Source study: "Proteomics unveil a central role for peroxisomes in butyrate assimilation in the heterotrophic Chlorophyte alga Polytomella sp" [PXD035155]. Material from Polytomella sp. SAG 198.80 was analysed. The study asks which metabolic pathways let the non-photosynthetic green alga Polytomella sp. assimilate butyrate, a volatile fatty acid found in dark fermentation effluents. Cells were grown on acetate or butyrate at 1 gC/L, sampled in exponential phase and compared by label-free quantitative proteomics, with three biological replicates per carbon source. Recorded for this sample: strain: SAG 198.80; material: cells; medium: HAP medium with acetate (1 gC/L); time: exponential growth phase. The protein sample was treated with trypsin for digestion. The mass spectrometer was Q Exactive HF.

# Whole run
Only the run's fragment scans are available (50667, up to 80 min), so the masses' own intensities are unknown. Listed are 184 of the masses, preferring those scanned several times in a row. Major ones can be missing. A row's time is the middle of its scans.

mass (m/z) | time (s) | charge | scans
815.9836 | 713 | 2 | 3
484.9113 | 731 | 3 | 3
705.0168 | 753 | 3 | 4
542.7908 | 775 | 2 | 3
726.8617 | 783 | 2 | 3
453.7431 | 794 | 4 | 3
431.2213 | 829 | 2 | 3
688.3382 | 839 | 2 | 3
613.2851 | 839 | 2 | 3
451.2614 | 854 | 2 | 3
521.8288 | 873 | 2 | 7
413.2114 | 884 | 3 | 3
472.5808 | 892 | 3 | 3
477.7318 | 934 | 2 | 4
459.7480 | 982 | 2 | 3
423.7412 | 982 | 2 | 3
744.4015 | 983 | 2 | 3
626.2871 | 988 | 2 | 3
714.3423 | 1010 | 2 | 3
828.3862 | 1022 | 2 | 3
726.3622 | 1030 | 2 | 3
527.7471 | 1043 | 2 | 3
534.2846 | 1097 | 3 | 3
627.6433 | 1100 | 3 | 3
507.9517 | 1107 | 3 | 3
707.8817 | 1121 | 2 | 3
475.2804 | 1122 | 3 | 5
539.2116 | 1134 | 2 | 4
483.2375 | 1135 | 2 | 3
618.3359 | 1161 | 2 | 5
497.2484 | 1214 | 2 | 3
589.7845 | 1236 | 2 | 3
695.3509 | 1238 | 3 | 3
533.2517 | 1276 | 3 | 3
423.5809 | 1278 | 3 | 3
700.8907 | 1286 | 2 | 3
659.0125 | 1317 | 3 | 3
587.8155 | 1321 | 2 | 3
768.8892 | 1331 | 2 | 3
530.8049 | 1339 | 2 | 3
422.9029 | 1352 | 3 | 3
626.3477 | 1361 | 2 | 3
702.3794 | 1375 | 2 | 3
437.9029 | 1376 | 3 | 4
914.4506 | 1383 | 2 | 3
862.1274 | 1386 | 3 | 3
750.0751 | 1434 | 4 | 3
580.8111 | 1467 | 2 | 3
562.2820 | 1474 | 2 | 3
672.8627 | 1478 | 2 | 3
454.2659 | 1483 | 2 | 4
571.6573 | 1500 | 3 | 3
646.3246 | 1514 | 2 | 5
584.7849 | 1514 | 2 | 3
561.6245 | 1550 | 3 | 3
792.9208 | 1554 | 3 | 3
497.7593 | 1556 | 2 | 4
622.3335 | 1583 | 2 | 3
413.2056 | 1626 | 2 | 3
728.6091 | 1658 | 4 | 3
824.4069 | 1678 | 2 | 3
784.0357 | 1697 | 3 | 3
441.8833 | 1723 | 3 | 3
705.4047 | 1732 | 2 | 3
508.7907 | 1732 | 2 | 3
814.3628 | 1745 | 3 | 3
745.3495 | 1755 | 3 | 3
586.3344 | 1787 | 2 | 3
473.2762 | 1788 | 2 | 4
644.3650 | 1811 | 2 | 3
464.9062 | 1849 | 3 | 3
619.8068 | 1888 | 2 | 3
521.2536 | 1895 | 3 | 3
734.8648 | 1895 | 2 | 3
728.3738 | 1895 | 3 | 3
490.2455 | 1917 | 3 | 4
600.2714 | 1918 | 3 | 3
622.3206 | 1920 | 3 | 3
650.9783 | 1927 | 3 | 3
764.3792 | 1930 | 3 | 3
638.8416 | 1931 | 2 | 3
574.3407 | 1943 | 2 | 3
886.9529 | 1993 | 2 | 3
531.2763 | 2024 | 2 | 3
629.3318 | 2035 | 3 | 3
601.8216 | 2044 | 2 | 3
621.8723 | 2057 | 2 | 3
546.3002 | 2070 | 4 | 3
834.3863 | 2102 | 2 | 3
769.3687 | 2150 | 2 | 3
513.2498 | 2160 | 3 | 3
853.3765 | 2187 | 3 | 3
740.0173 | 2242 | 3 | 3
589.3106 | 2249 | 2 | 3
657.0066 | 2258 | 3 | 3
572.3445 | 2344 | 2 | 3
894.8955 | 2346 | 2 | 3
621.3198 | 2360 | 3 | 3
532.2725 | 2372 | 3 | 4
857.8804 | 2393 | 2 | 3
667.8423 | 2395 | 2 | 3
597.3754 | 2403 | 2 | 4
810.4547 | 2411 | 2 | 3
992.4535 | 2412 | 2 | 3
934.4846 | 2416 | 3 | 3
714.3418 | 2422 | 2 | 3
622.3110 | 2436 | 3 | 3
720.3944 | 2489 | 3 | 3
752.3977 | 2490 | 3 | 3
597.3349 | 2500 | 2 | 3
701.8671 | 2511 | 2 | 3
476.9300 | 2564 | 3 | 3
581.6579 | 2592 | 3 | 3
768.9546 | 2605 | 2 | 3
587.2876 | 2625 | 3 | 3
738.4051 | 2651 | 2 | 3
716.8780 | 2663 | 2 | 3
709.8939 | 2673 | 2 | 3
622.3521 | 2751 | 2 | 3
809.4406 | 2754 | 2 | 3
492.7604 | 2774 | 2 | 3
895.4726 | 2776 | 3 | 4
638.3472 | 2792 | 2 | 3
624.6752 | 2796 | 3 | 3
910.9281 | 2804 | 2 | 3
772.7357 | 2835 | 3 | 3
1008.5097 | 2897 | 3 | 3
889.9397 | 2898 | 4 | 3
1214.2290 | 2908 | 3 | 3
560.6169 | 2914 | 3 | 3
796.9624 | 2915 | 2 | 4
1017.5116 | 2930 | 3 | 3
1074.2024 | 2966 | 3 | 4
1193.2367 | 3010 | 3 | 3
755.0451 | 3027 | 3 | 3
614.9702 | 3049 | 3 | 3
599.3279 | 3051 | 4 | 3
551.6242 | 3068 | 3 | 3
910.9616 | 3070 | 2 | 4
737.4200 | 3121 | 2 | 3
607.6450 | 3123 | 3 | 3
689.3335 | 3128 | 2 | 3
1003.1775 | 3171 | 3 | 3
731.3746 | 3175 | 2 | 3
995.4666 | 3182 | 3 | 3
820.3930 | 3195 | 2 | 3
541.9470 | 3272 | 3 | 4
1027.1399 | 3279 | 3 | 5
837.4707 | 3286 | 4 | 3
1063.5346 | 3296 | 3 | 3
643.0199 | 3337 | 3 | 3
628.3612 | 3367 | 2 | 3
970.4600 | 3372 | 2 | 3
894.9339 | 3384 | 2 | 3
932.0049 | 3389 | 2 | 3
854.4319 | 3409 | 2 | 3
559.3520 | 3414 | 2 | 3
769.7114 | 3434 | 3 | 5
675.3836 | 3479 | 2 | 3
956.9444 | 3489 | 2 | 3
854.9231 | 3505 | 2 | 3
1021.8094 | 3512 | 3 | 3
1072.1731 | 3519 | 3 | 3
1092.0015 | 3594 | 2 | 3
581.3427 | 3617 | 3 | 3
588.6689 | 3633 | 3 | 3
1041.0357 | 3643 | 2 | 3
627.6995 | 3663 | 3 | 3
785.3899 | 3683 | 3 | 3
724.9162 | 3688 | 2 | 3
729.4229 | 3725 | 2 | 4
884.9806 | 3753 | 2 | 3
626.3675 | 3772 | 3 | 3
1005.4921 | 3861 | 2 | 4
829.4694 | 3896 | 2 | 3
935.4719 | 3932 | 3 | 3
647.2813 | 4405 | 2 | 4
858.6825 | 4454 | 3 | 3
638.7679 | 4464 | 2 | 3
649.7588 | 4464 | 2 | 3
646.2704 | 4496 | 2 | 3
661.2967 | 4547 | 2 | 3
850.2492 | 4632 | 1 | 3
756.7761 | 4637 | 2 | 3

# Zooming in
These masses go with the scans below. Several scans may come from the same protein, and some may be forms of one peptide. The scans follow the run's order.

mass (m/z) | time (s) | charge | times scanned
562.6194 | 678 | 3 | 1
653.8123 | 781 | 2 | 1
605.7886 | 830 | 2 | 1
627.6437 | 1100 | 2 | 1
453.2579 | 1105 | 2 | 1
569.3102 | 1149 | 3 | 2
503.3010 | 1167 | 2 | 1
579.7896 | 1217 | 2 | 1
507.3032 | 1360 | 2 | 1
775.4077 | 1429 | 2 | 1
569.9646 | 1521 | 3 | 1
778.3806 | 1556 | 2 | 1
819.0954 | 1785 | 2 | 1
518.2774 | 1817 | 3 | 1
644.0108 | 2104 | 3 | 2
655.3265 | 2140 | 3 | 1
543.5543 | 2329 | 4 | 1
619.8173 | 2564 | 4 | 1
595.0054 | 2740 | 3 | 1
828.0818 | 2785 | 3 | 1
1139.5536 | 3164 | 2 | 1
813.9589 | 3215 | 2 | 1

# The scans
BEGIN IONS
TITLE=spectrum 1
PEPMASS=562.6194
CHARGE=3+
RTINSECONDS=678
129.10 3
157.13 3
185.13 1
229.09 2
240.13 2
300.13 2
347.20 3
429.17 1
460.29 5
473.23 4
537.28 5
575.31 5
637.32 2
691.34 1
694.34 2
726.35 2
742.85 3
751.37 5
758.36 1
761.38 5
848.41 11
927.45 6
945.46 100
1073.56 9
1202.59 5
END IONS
Peak assignments:
157.13	a2
185.13	b2
229.09	internal-NN
300.13	internal-NNA
347.20	y3
429.17	internal-NNAE
460.29	y4
473.23	y9 2+
537.28	y10 2+
575.31	y5
637.32	y12 2+
694.34	y13 2+
742.85	y14-NH3 2+
751.37	y14 2+
761.38	y7
848.41	y8
927.45	y9-H2O
945.46	y9
1073.56	y10
1202.59	y11
Rank 1: ALNNAEKPSGEDITAR
Estimated confidence: 0.99
Protein: VHS domain-containing protein (PPAR00522_LOCUS4431, A0A7S0YBW1, Polytomella parva)

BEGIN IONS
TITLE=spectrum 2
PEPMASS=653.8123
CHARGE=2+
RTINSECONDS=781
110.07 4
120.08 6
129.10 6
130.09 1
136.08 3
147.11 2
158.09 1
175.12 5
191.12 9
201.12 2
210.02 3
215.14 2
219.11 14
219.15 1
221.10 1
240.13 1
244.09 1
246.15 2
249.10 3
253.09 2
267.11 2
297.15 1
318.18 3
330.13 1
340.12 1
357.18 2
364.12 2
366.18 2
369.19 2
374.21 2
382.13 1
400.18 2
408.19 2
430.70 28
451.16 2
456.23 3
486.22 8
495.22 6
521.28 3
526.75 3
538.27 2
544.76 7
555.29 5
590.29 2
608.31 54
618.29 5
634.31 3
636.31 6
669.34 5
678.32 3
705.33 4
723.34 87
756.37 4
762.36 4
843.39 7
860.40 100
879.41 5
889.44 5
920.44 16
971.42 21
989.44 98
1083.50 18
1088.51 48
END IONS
Peak assignments:
110.07	H immonium
120.08	F immonium
158.09	y1-NH3
175.12	y1
191.12	a2
219.11	b2
246.15	y2
249.10	internal-EH-H2O
253.09	internal-HD
267.11	internal-EH
318.18	b3
340.12	internal-HDS
364.12	internal-EHD-H2O
366.18	internal-VEH
374.21	y3
382.13	internal-EHD
430.70	y7 2+
486.22	y8-H2O 2+
495.22	y8 2+
521.28	y4
544.76	y9 2+
608.31	y5
618.29	y10 2+
705.33	y6-H2O
723.34	y6
860.40	y7
971.42	y8-H2O
989.44	y8
1088.51	y9
Rank 1: AFVEHDSFQAR
Estimated confidence: 0.99
Protein: VHS domain-containing protein (PPAR00522_LOCUS4431, A0A7S0YBW1, Polytomella parva)

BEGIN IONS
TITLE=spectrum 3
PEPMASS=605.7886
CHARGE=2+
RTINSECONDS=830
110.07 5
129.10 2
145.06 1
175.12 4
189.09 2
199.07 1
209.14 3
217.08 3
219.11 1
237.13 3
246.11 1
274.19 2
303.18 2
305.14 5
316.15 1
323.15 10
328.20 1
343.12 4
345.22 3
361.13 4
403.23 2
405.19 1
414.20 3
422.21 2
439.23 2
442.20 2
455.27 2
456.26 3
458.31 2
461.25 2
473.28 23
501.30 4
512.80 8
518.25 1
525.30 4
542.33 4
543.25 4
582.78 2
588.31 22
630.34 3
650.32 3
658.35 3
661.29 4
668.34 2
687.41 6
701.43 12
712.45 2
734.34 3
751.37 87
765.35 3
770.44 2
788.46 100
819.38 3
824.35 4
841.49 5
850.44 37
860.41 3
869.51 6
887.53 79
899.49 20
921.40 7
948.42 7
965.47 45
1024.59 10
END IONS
Peak assignments:
145.06	b2
175.12	y1
246.11	b3
316.15	internal-TDV
328.20	y3-NH3
343.12	b4-H2O
345.22	y3
361.13	b4
414.20	internal-DQGI
442.20	b5-H2O
455.27	y4-H2O
456.26	y4-NH3
473.28	y4
588.31	y5
734.34	y6-NH3
751.37	y6
850.44	y7
965.47	y8
Rank 1: SGTDVYDQGIR
Estimated confidence: 0.99
Protein: VHS domain-containing protein (PPAR00522_LOCUS4431, A0A7S0YBW1, Polytomella parva)
Probably mixed in: NAHVSGSVIGIR, charge 2, m/z 605.34; its peaks: b3 323.15, b4 422.21, y4 458.31, y7 701.43, y8 788.46, y9 887.53, y10 1024.59

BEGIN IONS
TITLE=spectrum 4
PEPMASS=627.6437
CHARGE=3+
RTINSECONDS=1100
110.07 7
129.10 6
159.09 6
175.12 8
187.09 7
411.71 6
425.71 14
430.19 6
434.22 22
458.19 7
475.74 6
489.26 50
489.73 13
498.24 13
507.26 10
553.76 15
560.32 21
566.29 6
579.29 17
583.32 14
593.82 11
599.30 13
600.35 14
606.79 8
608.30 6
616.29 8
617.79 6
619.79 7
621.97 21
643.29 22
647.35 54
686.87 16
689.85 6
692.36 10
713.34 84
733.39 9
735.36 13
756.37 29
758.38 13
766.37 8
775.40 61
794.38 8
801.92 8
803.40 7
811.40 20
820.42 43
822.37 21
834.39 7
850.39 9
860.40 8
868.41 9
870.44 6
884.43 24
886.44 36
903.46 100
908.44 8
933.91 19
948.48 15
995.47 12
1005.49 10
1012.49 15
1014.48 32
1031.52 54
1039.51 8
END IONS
Peak assignments: -
Rank 1: no peptide assigned

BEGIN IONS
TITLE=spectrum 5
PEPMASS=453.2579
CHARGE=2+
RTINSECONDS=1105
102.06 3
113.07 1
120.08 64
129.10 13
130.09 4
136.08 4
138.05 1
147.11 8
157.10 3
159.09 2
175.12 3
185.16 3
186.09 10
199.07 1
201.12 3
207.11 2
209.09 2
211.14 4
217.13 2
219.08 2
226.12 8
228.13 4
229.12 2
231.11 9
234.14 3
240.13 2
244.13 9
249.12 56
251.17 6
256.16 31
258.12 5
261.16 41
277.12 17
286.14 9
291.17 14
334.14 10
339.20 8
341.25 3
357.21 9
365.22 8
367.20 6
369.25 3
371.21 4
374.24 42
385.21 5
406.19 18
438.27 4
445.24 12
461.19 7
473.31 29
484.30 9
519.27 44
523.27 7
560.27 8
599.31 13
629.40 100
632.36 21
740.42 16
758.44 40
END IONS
Peak assignments:
102.06	E immonium
120.08	F immonium
129.10	y1-H2O
130.09	y1-NH3
147.11	y1
157.10	internal-GV
228.13	internal-LN
244.13	y2-NH3
249.12	a2
256.16	internal-GVV
261.16	y2
277.12	b2
286.14	internal-EGV
334.14	b3
357.21	y3-NH3
369.25	internal-GVVL
371.21	y7-NH3 2+
374.24	y3
385.21	internal-EGVV
473.31	y4
629.40	y6
758.44	y7
Rank 1: FEGVVLNK
Estimated confidence: 0.99
Protein: 50S ribosomal protein L5, chloroplastic (PPAR00522_LOCUS14896, A0A7S0V900, Polytomella parva)

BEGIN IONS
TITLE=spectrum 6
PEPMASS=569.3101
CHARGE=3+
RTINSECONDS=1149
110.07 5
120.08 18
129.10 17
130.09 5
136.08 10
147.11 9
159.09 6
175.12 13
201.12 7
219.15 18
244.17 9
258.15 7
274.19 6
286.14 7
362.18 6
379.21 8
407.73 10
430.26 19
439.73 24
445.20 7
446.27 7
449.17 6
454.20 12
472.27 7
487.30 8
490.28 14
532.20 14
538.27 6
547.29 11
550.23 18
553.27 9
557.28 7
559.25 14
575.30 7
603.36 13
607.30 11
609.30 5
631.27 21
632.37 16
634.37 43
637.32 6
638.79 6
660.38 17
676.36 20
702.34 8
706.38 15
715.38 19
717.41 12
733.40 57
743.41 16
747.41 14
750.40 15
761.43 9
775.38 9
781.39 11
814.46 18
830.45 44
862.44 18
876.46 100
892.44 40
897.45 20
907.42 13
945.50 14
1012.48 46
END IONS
Peak assignments:
120.08	F immonium
129.10	y1-H2O
130.09	y1-NH3
147.11	y1
258.15	internal-SLG
286.14	internal-TPS
430.26	y4
472.27	b4-H2O
490.28	b4
603.36	b5
632.37	y6
660.38	b6
733.40	y7
743.41	b7-H2O
761.43	b7
830.45	y8
876.46	b8
945.50	y9
Rank 1: RFVSLGTDPTTTPSVK
Estimated confidence: 0.99
Protein: VHS domain-containing protein (PPAR00522_LOCUS4431, A0A7S0YBW1, Polytomella parva)

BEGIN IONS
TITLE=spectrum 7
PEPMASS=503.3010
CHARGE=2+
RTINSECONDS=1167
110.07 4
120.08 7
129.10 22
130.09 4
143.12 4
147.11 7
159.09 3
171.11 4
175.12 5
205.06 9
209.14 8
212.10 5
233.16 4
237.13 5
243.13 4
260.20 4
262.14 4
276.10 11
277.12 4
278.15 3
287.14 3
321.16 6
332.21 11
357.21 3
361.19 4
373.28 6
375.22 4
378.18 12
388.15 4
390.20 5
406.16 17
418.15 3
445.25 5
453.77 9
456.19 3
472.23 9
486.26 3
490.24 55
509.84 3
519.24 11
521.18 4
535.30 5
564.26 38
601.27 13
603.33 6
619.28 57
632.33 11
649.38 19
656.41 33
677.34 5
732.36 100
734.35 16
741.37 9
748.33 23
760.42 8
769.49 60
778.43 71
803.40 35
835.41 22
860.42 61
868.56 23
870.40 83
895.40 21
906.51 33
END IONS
Peak assignments:
120.08	F immonium
129.10	y1-H2O
130.09	y1-NH3
147.11	y1
260.20	y2
357.21	b3
373.28	y3
445.25	y7-NH3 2+
453.77	y7 2+
649.38	y5
760.42	y6-H2O
778.43	y6
Rank 1: VKEFELIK
Estimated confidence: 0.90
Protein: 50S ribosomal protein L5, chloroplastic (PPAR00522_LOCUS14896, A0A7S0V900, Polytomella parva)

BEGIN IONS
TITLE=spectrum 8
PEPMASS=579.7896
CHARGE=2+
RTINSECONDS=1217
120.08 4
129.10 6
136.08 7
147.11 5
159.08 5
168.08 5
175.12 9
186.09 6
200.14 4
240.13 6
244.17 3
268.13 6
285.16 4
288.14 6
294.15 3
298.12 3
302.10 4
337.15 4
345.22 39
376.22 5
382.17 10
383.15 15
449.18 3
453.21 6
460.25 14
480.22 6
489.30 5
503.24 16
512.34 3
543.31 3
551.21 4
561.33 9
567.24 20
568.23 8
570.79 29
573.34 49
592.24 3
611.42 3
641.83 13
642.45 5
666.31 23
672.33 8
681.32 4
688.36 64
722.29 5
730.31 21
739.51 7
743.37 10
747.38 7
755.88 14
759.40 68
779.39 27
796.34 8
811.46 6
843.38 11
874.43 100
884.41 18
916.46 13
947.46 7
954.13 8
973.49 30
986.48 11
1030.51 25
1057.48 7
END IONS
Peak assignments: -
Rank 1: no reliable match

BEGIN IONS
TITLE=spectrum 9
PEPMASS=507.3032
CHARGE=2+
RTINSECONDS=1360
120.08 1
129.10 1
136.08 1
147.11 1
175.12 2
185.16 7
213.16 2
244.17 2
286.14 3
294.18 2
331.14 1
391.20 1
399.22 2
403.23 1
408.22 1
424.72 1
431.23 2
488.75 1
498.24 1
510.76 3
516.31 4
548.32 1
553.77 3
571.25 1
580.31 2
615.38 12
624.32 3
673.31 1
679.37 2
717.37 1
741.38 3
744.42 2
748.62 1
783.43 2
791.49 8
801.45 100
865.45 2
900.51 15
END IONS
Peak assignments:
175.12	y1
185.16	a2
213.16	b2
286.14	internal-VGE
399.22	b4
403.23	y3
516.31	y4
615.38	y5
744.42	y6
783.43	y7-H2O
801.45	y7
900.51	y8
Rank 1: LVGEVLVER
Estimated confidence: 0.99
Protein: Prefoldin subunit 2 (PPAR00522_LOCUS16752, A0A7S0VD46, Polytomella parva)

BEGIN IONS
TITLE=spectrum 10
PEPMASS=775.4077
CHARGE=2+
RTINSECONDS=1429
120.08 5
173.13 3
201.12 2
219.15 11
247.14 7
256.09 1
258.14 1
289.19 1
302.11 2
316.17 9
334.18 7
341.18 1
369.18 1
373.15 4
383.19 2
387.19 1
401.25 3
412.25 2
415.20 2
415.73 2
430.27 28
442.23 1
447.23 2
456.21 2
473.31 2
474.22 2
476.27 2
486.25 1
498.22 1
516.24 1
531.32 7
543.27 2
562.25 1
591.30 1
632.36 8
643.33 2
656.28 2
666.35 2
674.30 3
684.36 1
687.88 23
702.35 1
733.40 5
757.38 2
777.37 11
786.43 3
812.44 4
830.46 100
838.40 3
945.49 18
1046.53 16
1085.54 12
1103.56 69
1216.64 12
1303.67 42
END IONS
Against scan 6, this peptide measures about 156.11 Da lighter. Shared peaks include scan 6's y4, y6, y7, y8 and y9. Moved by the same mass: that scan's b4 to 334.18 (b3 here).
Peak assignments:
120.08	F immonium
173.13	internal-SL-CO
201.12	internal-SL
219.15	a2
247.14	b2
258.14	internal-SLG
316.17	b3-H2O
334.18	b3
412.25	y4-H2O
415.73	y8 2+
430.27	y4
531.32	y5
543.27	y11-H2O 2+
632.36	y6
643.33	y13-H2O 2+
733.40	y7
812.44	y8-H2O
830.46	y8
945.49	y9
1046.53	y10
1085.54	y11-H2O
1103.56	y11
1216.64	y12
1303.67	y13
Rank 1: FVSLGTDPTTTPSVK
Estimated confidence: 0.99
Protein: VHS domain-containing protein (PPAR00522_LOCUS4431, A0A7S0YBW1, Polytomella parva)

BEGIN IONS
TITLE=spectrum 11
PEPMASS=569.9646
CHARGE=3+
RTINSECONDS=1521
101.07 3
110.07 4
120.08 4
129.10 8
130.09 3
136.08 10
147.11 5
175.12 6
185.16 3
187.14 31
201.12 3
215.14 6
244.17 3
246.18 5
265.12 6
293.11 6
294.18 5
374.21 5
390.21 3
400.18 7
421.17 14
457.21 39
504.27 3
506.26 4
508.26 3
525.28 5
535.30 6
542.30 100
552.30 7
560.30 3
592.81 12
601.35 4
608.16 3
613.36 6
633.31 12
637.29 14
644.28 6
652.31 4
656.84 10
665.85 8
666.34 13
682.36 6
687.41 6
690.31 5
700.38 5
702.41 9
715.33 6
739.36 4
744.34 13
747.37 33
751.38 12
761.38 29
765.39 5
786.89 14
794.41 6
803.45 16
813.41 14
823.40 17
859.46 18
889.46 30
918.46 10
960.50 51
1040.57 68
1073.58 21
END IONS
Peak assignments:
101.07	Q immonium
129.10	y1-H2O
130.09	y1-NH3
136.08	Y immonium
147.11	y1
187.14	a2
215.14	b2
246.18	y2
421.17	internal-YEQ
504.27	y4
592.81	y10-NH3 2+
633.31	y5
656.84	y11-H2O 2+
665.85	y11 2+
744.34	y6-NH3
747.37	y12 2+
761.38	y6
889.46	y7
960.50	y8
1073.58	y9
Rank 1: TLYEQLAKQEEEVK
Estimated confidence: 0.99
Protein: Prefoldin subunit 2 (PPAR00522_LOCUS16752, A0A7S0VD46, Polytomella parva)

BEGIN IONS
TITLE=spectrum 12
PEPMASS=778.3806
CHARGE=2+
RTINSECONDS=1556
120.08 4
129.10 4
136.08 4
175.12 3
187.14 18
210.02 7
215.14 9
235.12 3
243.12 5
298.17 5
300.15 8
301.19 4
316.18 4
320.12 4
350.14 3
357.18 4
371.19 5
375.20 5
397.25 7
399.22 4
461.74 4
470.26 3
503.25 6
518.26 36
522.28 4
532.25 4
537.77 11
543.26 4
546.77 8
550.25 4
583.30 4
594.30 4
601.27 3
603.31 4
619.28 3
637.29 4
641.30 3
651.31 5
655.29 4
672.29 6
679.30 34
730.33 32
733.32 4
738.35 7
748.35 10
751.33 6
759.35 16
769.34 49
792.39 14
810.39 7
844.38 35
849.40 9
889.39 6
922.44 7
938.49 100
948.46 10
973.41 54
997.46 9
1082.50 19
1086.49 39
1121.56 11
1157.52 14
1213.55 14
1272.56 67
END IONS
Peak assignments:
300.15	internal-AID
357.18	internal-LEN
371.19	internal-AIDA
399.22	b4
470.26	b5
518.26	y4
730.33	y6
844.38	y7
973.41	y8
1086.49	y9
1157.52	y10
1272.56	y11
Rank 1: VAIDALENPDVRDE
Estimated confidence: 0.99
Protein: cyclin-dependent kinase (PPAR00522_LOCUS17380, A0A7S0YKV0, Polytomella parva)

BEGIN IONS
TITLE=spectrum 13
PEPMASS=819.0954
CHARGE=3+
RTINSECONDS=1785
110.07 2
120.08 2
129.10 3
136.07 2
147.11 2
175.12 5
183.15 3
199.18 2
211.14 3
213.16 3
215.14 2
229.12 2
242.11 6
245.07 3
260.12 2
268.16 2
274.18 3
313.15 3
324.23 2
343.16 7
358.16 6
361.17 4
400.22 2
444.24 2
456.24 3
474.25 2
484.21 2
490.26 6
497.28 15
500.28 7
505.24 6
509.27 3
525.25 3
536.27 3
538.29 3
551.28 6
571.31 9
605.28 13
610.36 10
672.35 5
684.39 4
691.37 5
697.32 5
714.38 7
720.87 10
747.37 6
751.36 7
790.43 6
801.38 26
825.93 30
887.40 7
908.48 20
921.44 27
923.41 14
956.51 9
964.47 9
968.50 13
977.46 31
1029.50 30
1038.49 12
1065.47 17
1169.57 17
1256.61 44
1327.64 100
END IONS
Peak assignments:
110.07	H immonium
175.12	y1
183.15	internal-PI-CO
211.14	internal-PI
215.14	internal-TI
229.12	internal-EV
242.11	b3-H2O
260.12	b3
274.18	y2
324.23	internal-PII
343.16	b4-H2O
361.17	b4
456.24	b5-H2O
474.25	b5
500.28	y4
571.31	y5
684.39	y6
720.87	y14 2+
825.93	y16 2+
908.48	y8
1169.57	y11
1256.61	y12
1327.64	y13
Rank 1: TSATIASTAPIIASSSSSHLAPEVR isolated at M+1
Estimated confidence: 0.99
Protein: Selenoprotein O (PPAR00522_LOCUS13119, A0A7S0V537, Polytomella parva)

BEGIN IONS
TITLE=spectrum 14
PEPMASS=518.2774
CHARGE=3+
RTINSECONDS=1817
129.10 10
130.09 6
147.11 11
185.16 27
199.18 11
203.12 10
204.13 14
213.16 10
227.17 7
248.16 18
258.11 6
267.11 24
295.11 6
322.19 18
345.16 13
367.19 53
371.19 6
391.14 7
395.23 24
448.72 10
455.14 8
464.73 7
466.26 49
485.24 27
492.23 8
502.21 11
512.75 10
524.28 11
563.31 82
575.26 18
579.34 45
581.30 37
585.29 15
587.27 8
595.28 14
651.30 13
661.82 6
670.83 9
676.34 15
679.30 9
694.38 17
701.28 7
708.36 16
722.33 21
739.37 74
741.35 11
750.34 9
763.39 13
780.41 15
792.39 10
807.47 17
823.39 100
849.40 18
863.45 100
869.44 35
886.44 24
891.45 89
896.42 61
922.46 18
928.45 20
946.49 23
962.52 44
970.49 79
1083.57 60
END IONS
Peak assignments: -
Rank 1: no confident match

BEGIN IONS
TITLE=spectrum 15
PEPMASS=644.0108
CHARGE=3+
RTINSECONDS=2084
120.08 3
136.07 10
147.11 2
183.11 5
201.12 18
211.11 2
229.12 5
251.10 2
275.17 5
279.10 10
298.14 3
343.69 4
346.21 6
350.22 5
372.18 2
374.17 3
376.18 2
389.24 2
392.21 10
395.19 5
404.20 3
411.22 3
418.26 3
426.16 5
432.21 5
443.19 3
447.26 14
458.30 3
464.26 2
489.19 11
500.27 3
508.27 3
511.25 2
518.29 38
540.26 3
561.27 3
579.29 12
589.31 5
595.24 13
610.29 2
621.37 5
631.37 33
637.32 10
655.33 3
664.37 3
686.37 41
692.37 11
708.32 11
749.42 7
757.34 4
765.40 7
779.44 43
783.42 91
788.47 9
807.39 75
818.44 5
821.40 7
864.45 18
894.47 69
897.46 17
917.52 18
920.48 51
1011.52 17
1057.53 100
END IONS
Peak assignments:
147.11	y1
201.12	internal-DI-CO
229.12	internal-DI
298.14	internal-PAE
343.69	y6 2+
350.22	b3
389.24	y3
392.21	y7 2+
395.19	internal-PPAE
404.20	b7 2+
411.22	internal-PAEL
464.26	b4
500.27	y4-H2O
508.27	internal-PPAEL
561.27	b5-H2O
579.29	b5
589.31	y5
637.32	internal-PPAELE
686.37	y6
692.37	b6
765.40	y7-H2O
783.42	y7
807.39	b7
897.46	y8
920.48	b8
Rank 1: VLHNDIDLLNPPAELEK
Estimated confidence: 0.99
Protein: 40S ribosomal protein S27 (PPAR00522_LOCUS13828, A0A7S0V6I5, Polytomella parva)

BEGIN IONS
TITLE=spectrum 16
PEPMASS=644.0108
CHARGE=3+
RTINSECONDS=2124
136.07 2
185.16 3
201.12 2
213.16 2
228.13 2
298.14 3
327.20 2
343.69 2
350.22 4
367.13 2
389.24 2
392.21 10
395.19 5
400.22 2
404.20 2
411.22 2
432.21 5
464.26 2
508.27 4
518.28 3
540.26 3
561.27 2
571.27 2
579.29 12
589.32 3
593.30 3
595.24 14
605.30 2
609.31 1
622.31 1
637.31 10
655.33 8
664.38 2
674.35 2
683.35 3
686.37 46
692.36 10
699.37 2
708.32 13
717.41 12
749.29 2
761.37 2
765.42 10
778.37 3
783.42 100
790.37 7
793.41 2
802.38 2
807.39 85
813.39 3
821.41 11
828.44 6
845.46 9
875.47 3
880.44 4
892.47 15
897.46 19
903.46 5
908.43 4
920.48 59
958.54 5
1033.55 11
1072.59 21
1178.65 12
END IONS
The same precursor as scan 15. The peaks in common include that scan's b8, y3, y5, y6, y6 2+, y7, y7 2+ and y8.
Peak assignments:
185.16	a2
213.16	b2
228.13	internal-LN
298.14	internal-PAE
343.69	y6 2+
350.22	b3
367.13	internal-HND
389.24	y3
392.21	y7 2+
395.19	b7-H2O 2+
404.20	b7 2+
411.22	internal-PAEL
464.26	b4
508.27	b9-H2O 2+
518.28	y4
540.26	internal-PAELE
561.27	b5-H2O
579.29	b5
589.32	y5
637.31	internal-PPAELE
664.38	a6
674.35	b6-H2O
686.37	y6
692.36	b6
765.42	y7-H2O
783.42	y7
790.37	b7-NH3
807.39	b7
880.44	y8-NH3
897.46	y8
903.46	b8-NH3
920.48	b8
1033.55	b9
Rank 1: VLHNDIDLLNPPAELEK
Estimated confidence: 0.99
Protein: 40S ribosomal protein S27 (PPAR00522_LOCUS13828, A0A7S0V6I5, Polytomella parva)

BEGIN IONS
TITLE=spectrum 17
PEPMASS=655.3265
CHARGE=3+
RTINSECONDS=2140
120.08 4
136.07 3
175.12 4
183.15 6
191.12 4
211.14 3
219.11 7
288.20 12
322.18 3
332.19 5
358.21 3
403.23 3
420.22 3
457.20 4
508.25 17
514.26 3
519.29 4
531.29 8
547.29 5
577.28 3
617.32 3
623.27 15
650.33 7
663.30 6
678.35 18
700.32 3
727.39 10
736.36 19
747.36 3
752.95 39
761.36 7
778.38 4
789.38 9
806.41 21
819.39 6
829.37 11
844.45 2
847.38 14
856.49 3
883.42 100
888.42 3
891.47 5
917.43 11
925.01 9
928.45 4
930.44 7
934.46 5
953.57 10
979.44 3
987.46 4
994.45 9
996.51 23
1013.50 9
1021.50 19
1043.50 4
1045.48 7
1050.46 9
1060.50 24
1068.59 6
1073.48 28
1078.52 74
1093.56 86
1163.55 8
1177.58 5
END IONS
Peak assignments:
136.07	Y immonium
420.22	y3
519.29	y4
650.33	y5
663.30	b5
700.32	y12-NH3 2+
761.36	y6-NH3
778.38	y6
819.39	a7
829.37	b7-H2O
847.38	b7
891.47	y7
1045.48	a9
1073.48	b9
Rank 1: DYLRDPSPEIQMVC(cam)LK
Estimated confidence: 0.90
Protein: VHS domain-containing protein (PPAR00522_LOCUS4431, A0A7S0YBW1, Polytomella parva)

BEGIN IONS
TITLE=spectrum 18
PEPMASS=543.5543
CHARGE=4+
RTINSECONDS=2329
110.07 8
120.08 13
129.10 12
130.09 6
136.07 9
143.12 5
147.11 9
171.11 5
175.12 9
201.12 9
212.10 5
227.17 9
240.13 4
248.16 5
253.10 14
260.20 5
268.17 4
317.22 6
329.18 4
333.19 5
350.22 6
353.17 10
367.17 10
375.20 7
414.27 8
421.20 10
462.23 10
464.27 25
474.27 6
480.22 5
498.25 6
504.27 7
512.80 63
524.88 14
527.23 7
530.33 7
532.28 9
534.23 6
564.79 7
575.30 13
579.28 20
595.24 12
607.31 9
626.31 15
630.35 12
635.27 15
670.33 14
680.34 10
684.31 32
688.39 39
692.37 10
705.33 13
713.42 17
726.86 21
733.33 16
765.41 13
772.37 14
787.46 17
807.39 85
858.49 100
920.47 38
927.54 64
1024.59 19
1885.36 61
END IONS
Compared with scan 15, the neutral mass is about 241.18 Da heavier. Shared peaks include scan 15's b3, b5, b6, b7, b8 and y1. Shifted by that mass, divided by the ion's charge: scan 15's y6 to 927.54 (y8 here), y6 2+ to 464.27 (y8 2+ here), y7 to 1024.59 (y9 here), y7 2+ to 512.80 (y9 2+ here).
Peak assignments:
110.07	H immonium
129.10	y1-H2O
130.09	y1-NH3
147.11	y1
260.20	y2
350.22	b3
464.27	y8 2+
480.22	internal-LHND
512.80	y9 2+
579.28	b5
692.37	b6
807.39	b7
920.47	b8
927.54	y8
1024.59	y9
Rank 1: VLHNDIDLLNPPAELEKLK
Estimated confidence: 0.99
Protein: 40S ribosomal protein S27 (PPAR00522_LOCUS13828, A0A7S0V6I5, Polytomella parva)

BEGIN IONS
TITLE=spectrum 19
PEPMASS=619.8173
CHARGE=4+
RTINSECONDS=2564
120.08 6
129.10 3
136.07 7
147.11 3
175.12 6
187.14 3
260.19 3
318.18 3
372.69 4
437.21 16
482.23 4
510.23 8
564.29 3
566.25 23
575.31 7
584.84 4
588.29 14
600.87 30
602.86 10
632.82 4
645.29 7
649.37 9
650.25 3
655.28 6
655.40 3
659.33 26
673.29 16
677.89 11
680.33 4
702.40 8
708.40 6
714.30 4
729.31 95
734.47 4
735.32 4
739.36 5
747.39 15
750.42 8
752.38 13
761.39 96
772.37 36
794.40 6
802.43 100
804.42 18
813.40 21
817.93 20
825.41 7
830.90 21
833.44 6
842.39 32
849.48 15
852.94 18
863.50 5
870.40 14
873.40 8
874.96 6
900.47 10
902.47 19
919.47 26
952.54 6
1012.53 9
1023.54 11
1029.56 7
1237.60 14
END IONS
Peak assignments:
120.08	F immonium
136.07	Y immonium
175.12	y1
437.21	y3
482.23	a5
510.23	b5
566.25	y4
645.29	a6
649.37	internal-PIRPGQ
655.28	b6-H2O
673.29	b6
729.31	y5
752.38	b14-H2O 2+
761.39	b14 2+
772.37	b7
802.43	y13 2+
817.93	b15 2+
842.39	y6
852.94	y14 2+
873.40	b8
902.47	y15 2+
1237.60	y10
Rank 1: GSIDHYVTPIRPGQILYEFDR
Estimated confidence: 0.99
Protein: Ribosomal protein L10e/L16 domain-containing protein (PPAR00522_LOCUS6591, A0A7S0URT7, Polytomella parva)

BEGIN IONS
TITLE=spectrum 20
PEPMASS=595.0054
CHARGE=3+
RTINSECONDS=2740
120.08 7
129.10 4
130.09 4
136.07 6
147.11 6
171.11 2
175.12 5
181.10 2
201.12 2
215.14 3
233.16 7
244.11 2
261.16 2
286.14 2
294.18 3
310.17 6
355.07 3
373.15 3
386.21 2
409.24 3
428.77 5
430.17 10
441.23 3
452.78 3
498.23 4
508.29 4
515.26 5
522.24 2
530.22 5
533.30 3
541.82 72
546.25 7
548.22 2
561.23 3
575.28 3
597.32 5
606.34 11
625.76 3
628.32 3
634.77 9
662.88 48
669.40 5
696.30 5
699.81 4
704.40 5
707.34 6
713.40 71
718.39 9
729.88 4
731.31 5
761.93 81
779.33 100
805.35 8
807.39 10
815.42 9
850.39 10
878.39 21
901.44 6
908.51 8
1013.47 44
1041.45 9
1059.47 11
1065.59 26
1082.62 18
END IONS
Peak assignments:
120.08	F immonium
171.11	internal-GI
175.12	y1
215.14	internal-TL
233.16	a2
261.16	b2
428.77	y7 2+
441.23	internal-PTLE
508.29	y13 3+
533.30	y9-NH3 2+
541.82	y9 2+
606.34	y10 2+
662.88	y11 2+
669.40	y5-NH3
704.40	y12-H2O 2+
713.40	y12 2+
761.93	y13 2+
1082.62	y9
Rank 1: IFPTLEPEGIELLRR
Estimated confidence: 0.99
Protein: cyclin-dependent kinase (PPAR00522_LOCUS17380, A0A7S0YKV0, Polytomella parva)

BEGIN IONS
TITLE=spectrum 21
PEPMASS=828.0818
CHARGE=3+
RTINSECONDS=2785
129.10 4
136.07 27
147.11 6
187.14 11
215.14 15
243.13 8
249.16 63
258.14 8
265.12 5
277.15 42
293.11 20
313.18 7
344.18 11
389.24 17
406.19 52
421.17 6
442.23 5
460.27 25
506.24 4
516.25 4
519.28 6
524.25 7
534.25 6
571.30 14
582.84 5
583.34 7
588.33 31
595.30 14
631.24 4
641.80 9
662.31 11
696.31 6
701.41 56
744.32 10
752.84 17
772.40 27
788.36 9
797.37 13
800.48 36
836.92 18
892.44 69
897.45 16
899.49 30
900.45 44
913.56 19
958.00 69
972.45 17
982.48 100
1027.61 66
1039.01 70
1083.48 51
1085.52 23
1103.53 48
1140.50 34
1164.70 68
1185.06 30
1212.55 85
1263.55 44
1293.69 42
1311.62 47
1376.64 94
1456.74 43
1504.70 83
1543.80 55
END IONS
Peak assignments:
129.10	y1-H2O
136.07	Y immonium
147.11	y1
215.14	internal-EL-CO
243.13	internal-EL
249.16	a2
258.14	y2-H2O
265.12	internal-YE-CO
277.15	b2
293.11	internal-YE
313.18	internal-IQA
389.24	y3
406.19	b3
421.17	internal-YQE
442.23	internal-QALE
460.27	y4
519.28	b4
534.25	internal-ELYQ
571.30	y5-NH3
582.84	y10 2+
583.34	y10 2+ iso1
588.33	y5
701.41	y6
772.40	y13 2+
800.48	y7
836.92	y14 2+
892.44	y15-NH3 2+
913.56	y8
982.48	y16 2+
1027.61	y9
1039.01	y17 2+
1103.53	y18 2+
1185.06	y19 2+
1293.69	y11
1456.74	y12
1543.80	y13
Rank 1: IYELYQESYEHNLVIQALEK
Estimated confidence: 0.99
Protein: Prefoldin subunit 2 (PPAR00522_LOCUS16752, A0A7S0VD46, Polytomella parva)

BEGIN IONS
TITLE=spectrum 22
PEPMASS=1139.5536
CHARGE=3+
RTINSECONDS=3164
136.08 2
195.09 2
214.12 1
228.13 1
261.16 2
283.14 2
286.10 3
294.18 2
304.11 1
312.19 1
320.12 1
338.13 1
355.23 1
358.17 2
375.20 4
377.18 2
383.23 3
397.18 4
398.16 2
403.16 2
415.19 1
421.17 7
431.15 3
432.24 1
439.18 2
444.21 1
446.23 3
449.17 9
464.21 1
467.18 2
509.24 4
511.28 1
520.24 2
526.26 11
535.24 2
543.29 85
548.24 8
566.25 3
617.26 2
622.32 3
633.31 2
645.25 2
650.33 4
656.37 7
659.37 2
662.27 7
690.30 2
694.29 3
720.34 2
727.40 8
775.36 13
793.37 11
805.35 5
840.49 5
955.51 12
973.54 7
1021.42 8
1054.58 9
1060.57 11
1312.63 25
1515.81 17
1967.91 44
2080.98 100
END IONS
Peak assignments: -
Rank 1: unassigned

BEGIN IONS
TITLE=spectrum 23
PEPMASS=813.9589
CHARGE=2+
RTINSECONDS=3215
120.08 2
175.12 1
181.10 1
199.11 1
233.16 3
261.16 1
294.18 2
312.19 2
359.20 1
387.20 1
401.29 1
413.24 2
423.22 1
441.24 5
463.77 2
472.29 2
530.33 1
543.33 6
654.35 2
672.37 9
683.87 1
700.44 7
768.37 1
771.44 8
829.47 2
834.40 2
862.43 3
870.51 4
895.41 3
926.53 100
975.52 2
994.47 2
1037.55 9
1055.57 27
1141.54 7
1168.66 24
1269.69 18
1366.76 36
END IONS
Compared with scan 20, this peptide measures about 156.09 Da lighter. Recurring here: that scan's b2 and y1. Shifted by that mass, divided by the ion's charge: that scan's y9 to 926.53 (y8 here), y9 2+ to 463.77 (y8 2+ here).
Peak assignments:
120.08	F immonium
175.12	y1
181.10	internal-PT-H2O
199.11	internal-PT
233.16	a2
261.16	b2
294.18	internal-PTL-H2O
312.19	internal-PTL
401.29	y3
413.24	internal-GIEL
441.24	internal-PTLE
463.77	y8 2+
530.33	y4
700.44	y6
829.47	y7
926.53	y8
1055.57	y9
1168.66	y10
1269.69	y11
1366.76	y12
Rank 1: IFPTLEPEGIELLR
Estimated confidence: 0.99
Protein: cyclin-dependent kinase (PPAR00522_LOCUS17380, A0A7S0YKV0, Polytomella parva)

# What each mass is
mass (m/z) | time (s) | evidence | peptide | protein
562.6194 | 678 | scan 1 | ALNNAEKPSGEDITAR | VHS domain-containing protein (A0A7S0YBW1)
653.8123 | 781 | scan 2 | AFVEHDSFQAR | VHS domain-containing protein (A0A7S0YBW1)
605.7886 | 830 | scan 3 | SGTDVYDQGIR | VHS domain-containing protein (A0A7S0YBW1)
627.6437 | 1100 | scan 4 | unlabelled | -
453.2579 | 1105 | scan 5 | FEGVVLNK | 50S ribosomal protein L5, chloroplastic (A0A7S0V900)
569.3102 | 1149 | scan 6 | RFVSLGTDPTTTPSVK | VHS domain-containing protein (A0A7S0YBW1)
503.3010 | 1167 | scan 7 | VKEFELIK | 50S ribosomal protein L5, chloroplastic (A0A7S0V900)
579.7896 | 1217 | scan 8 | unlabelled | -
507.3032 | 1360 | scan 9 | LVGEVLVER | Prefoldin subunit 2 (A0A7S0VD46)
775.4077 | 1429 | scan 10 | FVSLGTDPTTTPSVK | VHS domain-containing protein (A0A7S0YBW1)
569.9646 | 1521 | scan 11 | TLYEQLAKQEEEVK | Prefoldin subunit 2 (A0A7S0VD46)
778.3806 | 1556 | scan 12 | VAIDALENPDVRDE | cyclin-dependent kinase (A0A7S0YKV0)
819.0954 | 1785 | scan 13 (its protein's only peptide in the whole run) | TSATIASTAPIIASSSSSHLAPEVR isolated at M+1 | Selenoprotein O (A0A7S0V537) (rests on one peptide)
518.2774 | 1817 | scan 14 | unlabelled | -
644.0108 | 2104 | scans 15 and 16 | VLHNDIDLLNPPAELEK | 40S ribosomal protein S27 (A0A7S0V6I5)
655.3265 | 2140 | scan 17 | DYLRDPSPEIQMVC(cam)LK | VHS domain-containing protein (A0A7S0YBW1)
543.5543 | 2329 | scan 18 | VLHNDIDLLNPPAELEKLK | 40S ribosomal protein S27 (A0A7S0V6I5)
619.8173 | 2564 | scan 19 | GSIDHYVTPIRPGQILYEFDR | Ribosomal protein L10e/L16 domain-containing protein (A0A7S0URT7)
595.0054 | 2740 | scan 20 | IFPTLEPEGIELLRR | cyclin-dependent kinase (A0A7S0YKV0)
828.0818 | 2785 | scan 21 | IYELYQESYEHNLVIQALEK | Prefoldin subunit 2 (A0A7S0VD46)
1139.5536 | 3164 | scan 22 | unlabelled | -
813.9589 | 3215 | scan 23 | IFPTLEPEGIELLR | cyclin-dependent kinase (A0A7S0YKV0)

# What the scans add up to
- Scans 1, 2, 3, 6, 10 and 17: 6 peptides of VHS domain-containing protein (PPAR00522_LOCUS4431, A0A7S0YBW1, Polytomella parva). These scans cover residues 32-42, 64-79, 83-93, 107-122 and 309-324 of its 383 residues.
- Scans 5 and 7: 2 peptides of 50S ribosomal protein L5, chloroplastic (PPAR00522_LOCUS14896, A0A7S0V900, Polytomella parva). These scans cover residues 85-92 and 166-173 of its 177 residues.
- Scans 9, 11 and 21: 3 peptides of Prefoldin subunit 2 (PPAR00522_LOCUS16752, A0A7S0VD46, Polytomella parva). These scans cover residues 33-52, 62-70 and 92-105 of its 140 residues.
- Scans 12, 20 and 23: 3 peptides of cyclin-dependent kinase (PPAR00522_LOCUS17380, A0A7S0YKV0, Polytomella parva). These scans cover residues 260-274 and 301-314 of its 314 residues.
- Scans 15, 16 and 18: 2 peptides of 40S ribosomal protein S27 (PPAR00522_LOCUS13828, A0A7S0V6I5, Polytomella parva). These scans cover residues 19-37 of its 103 residues.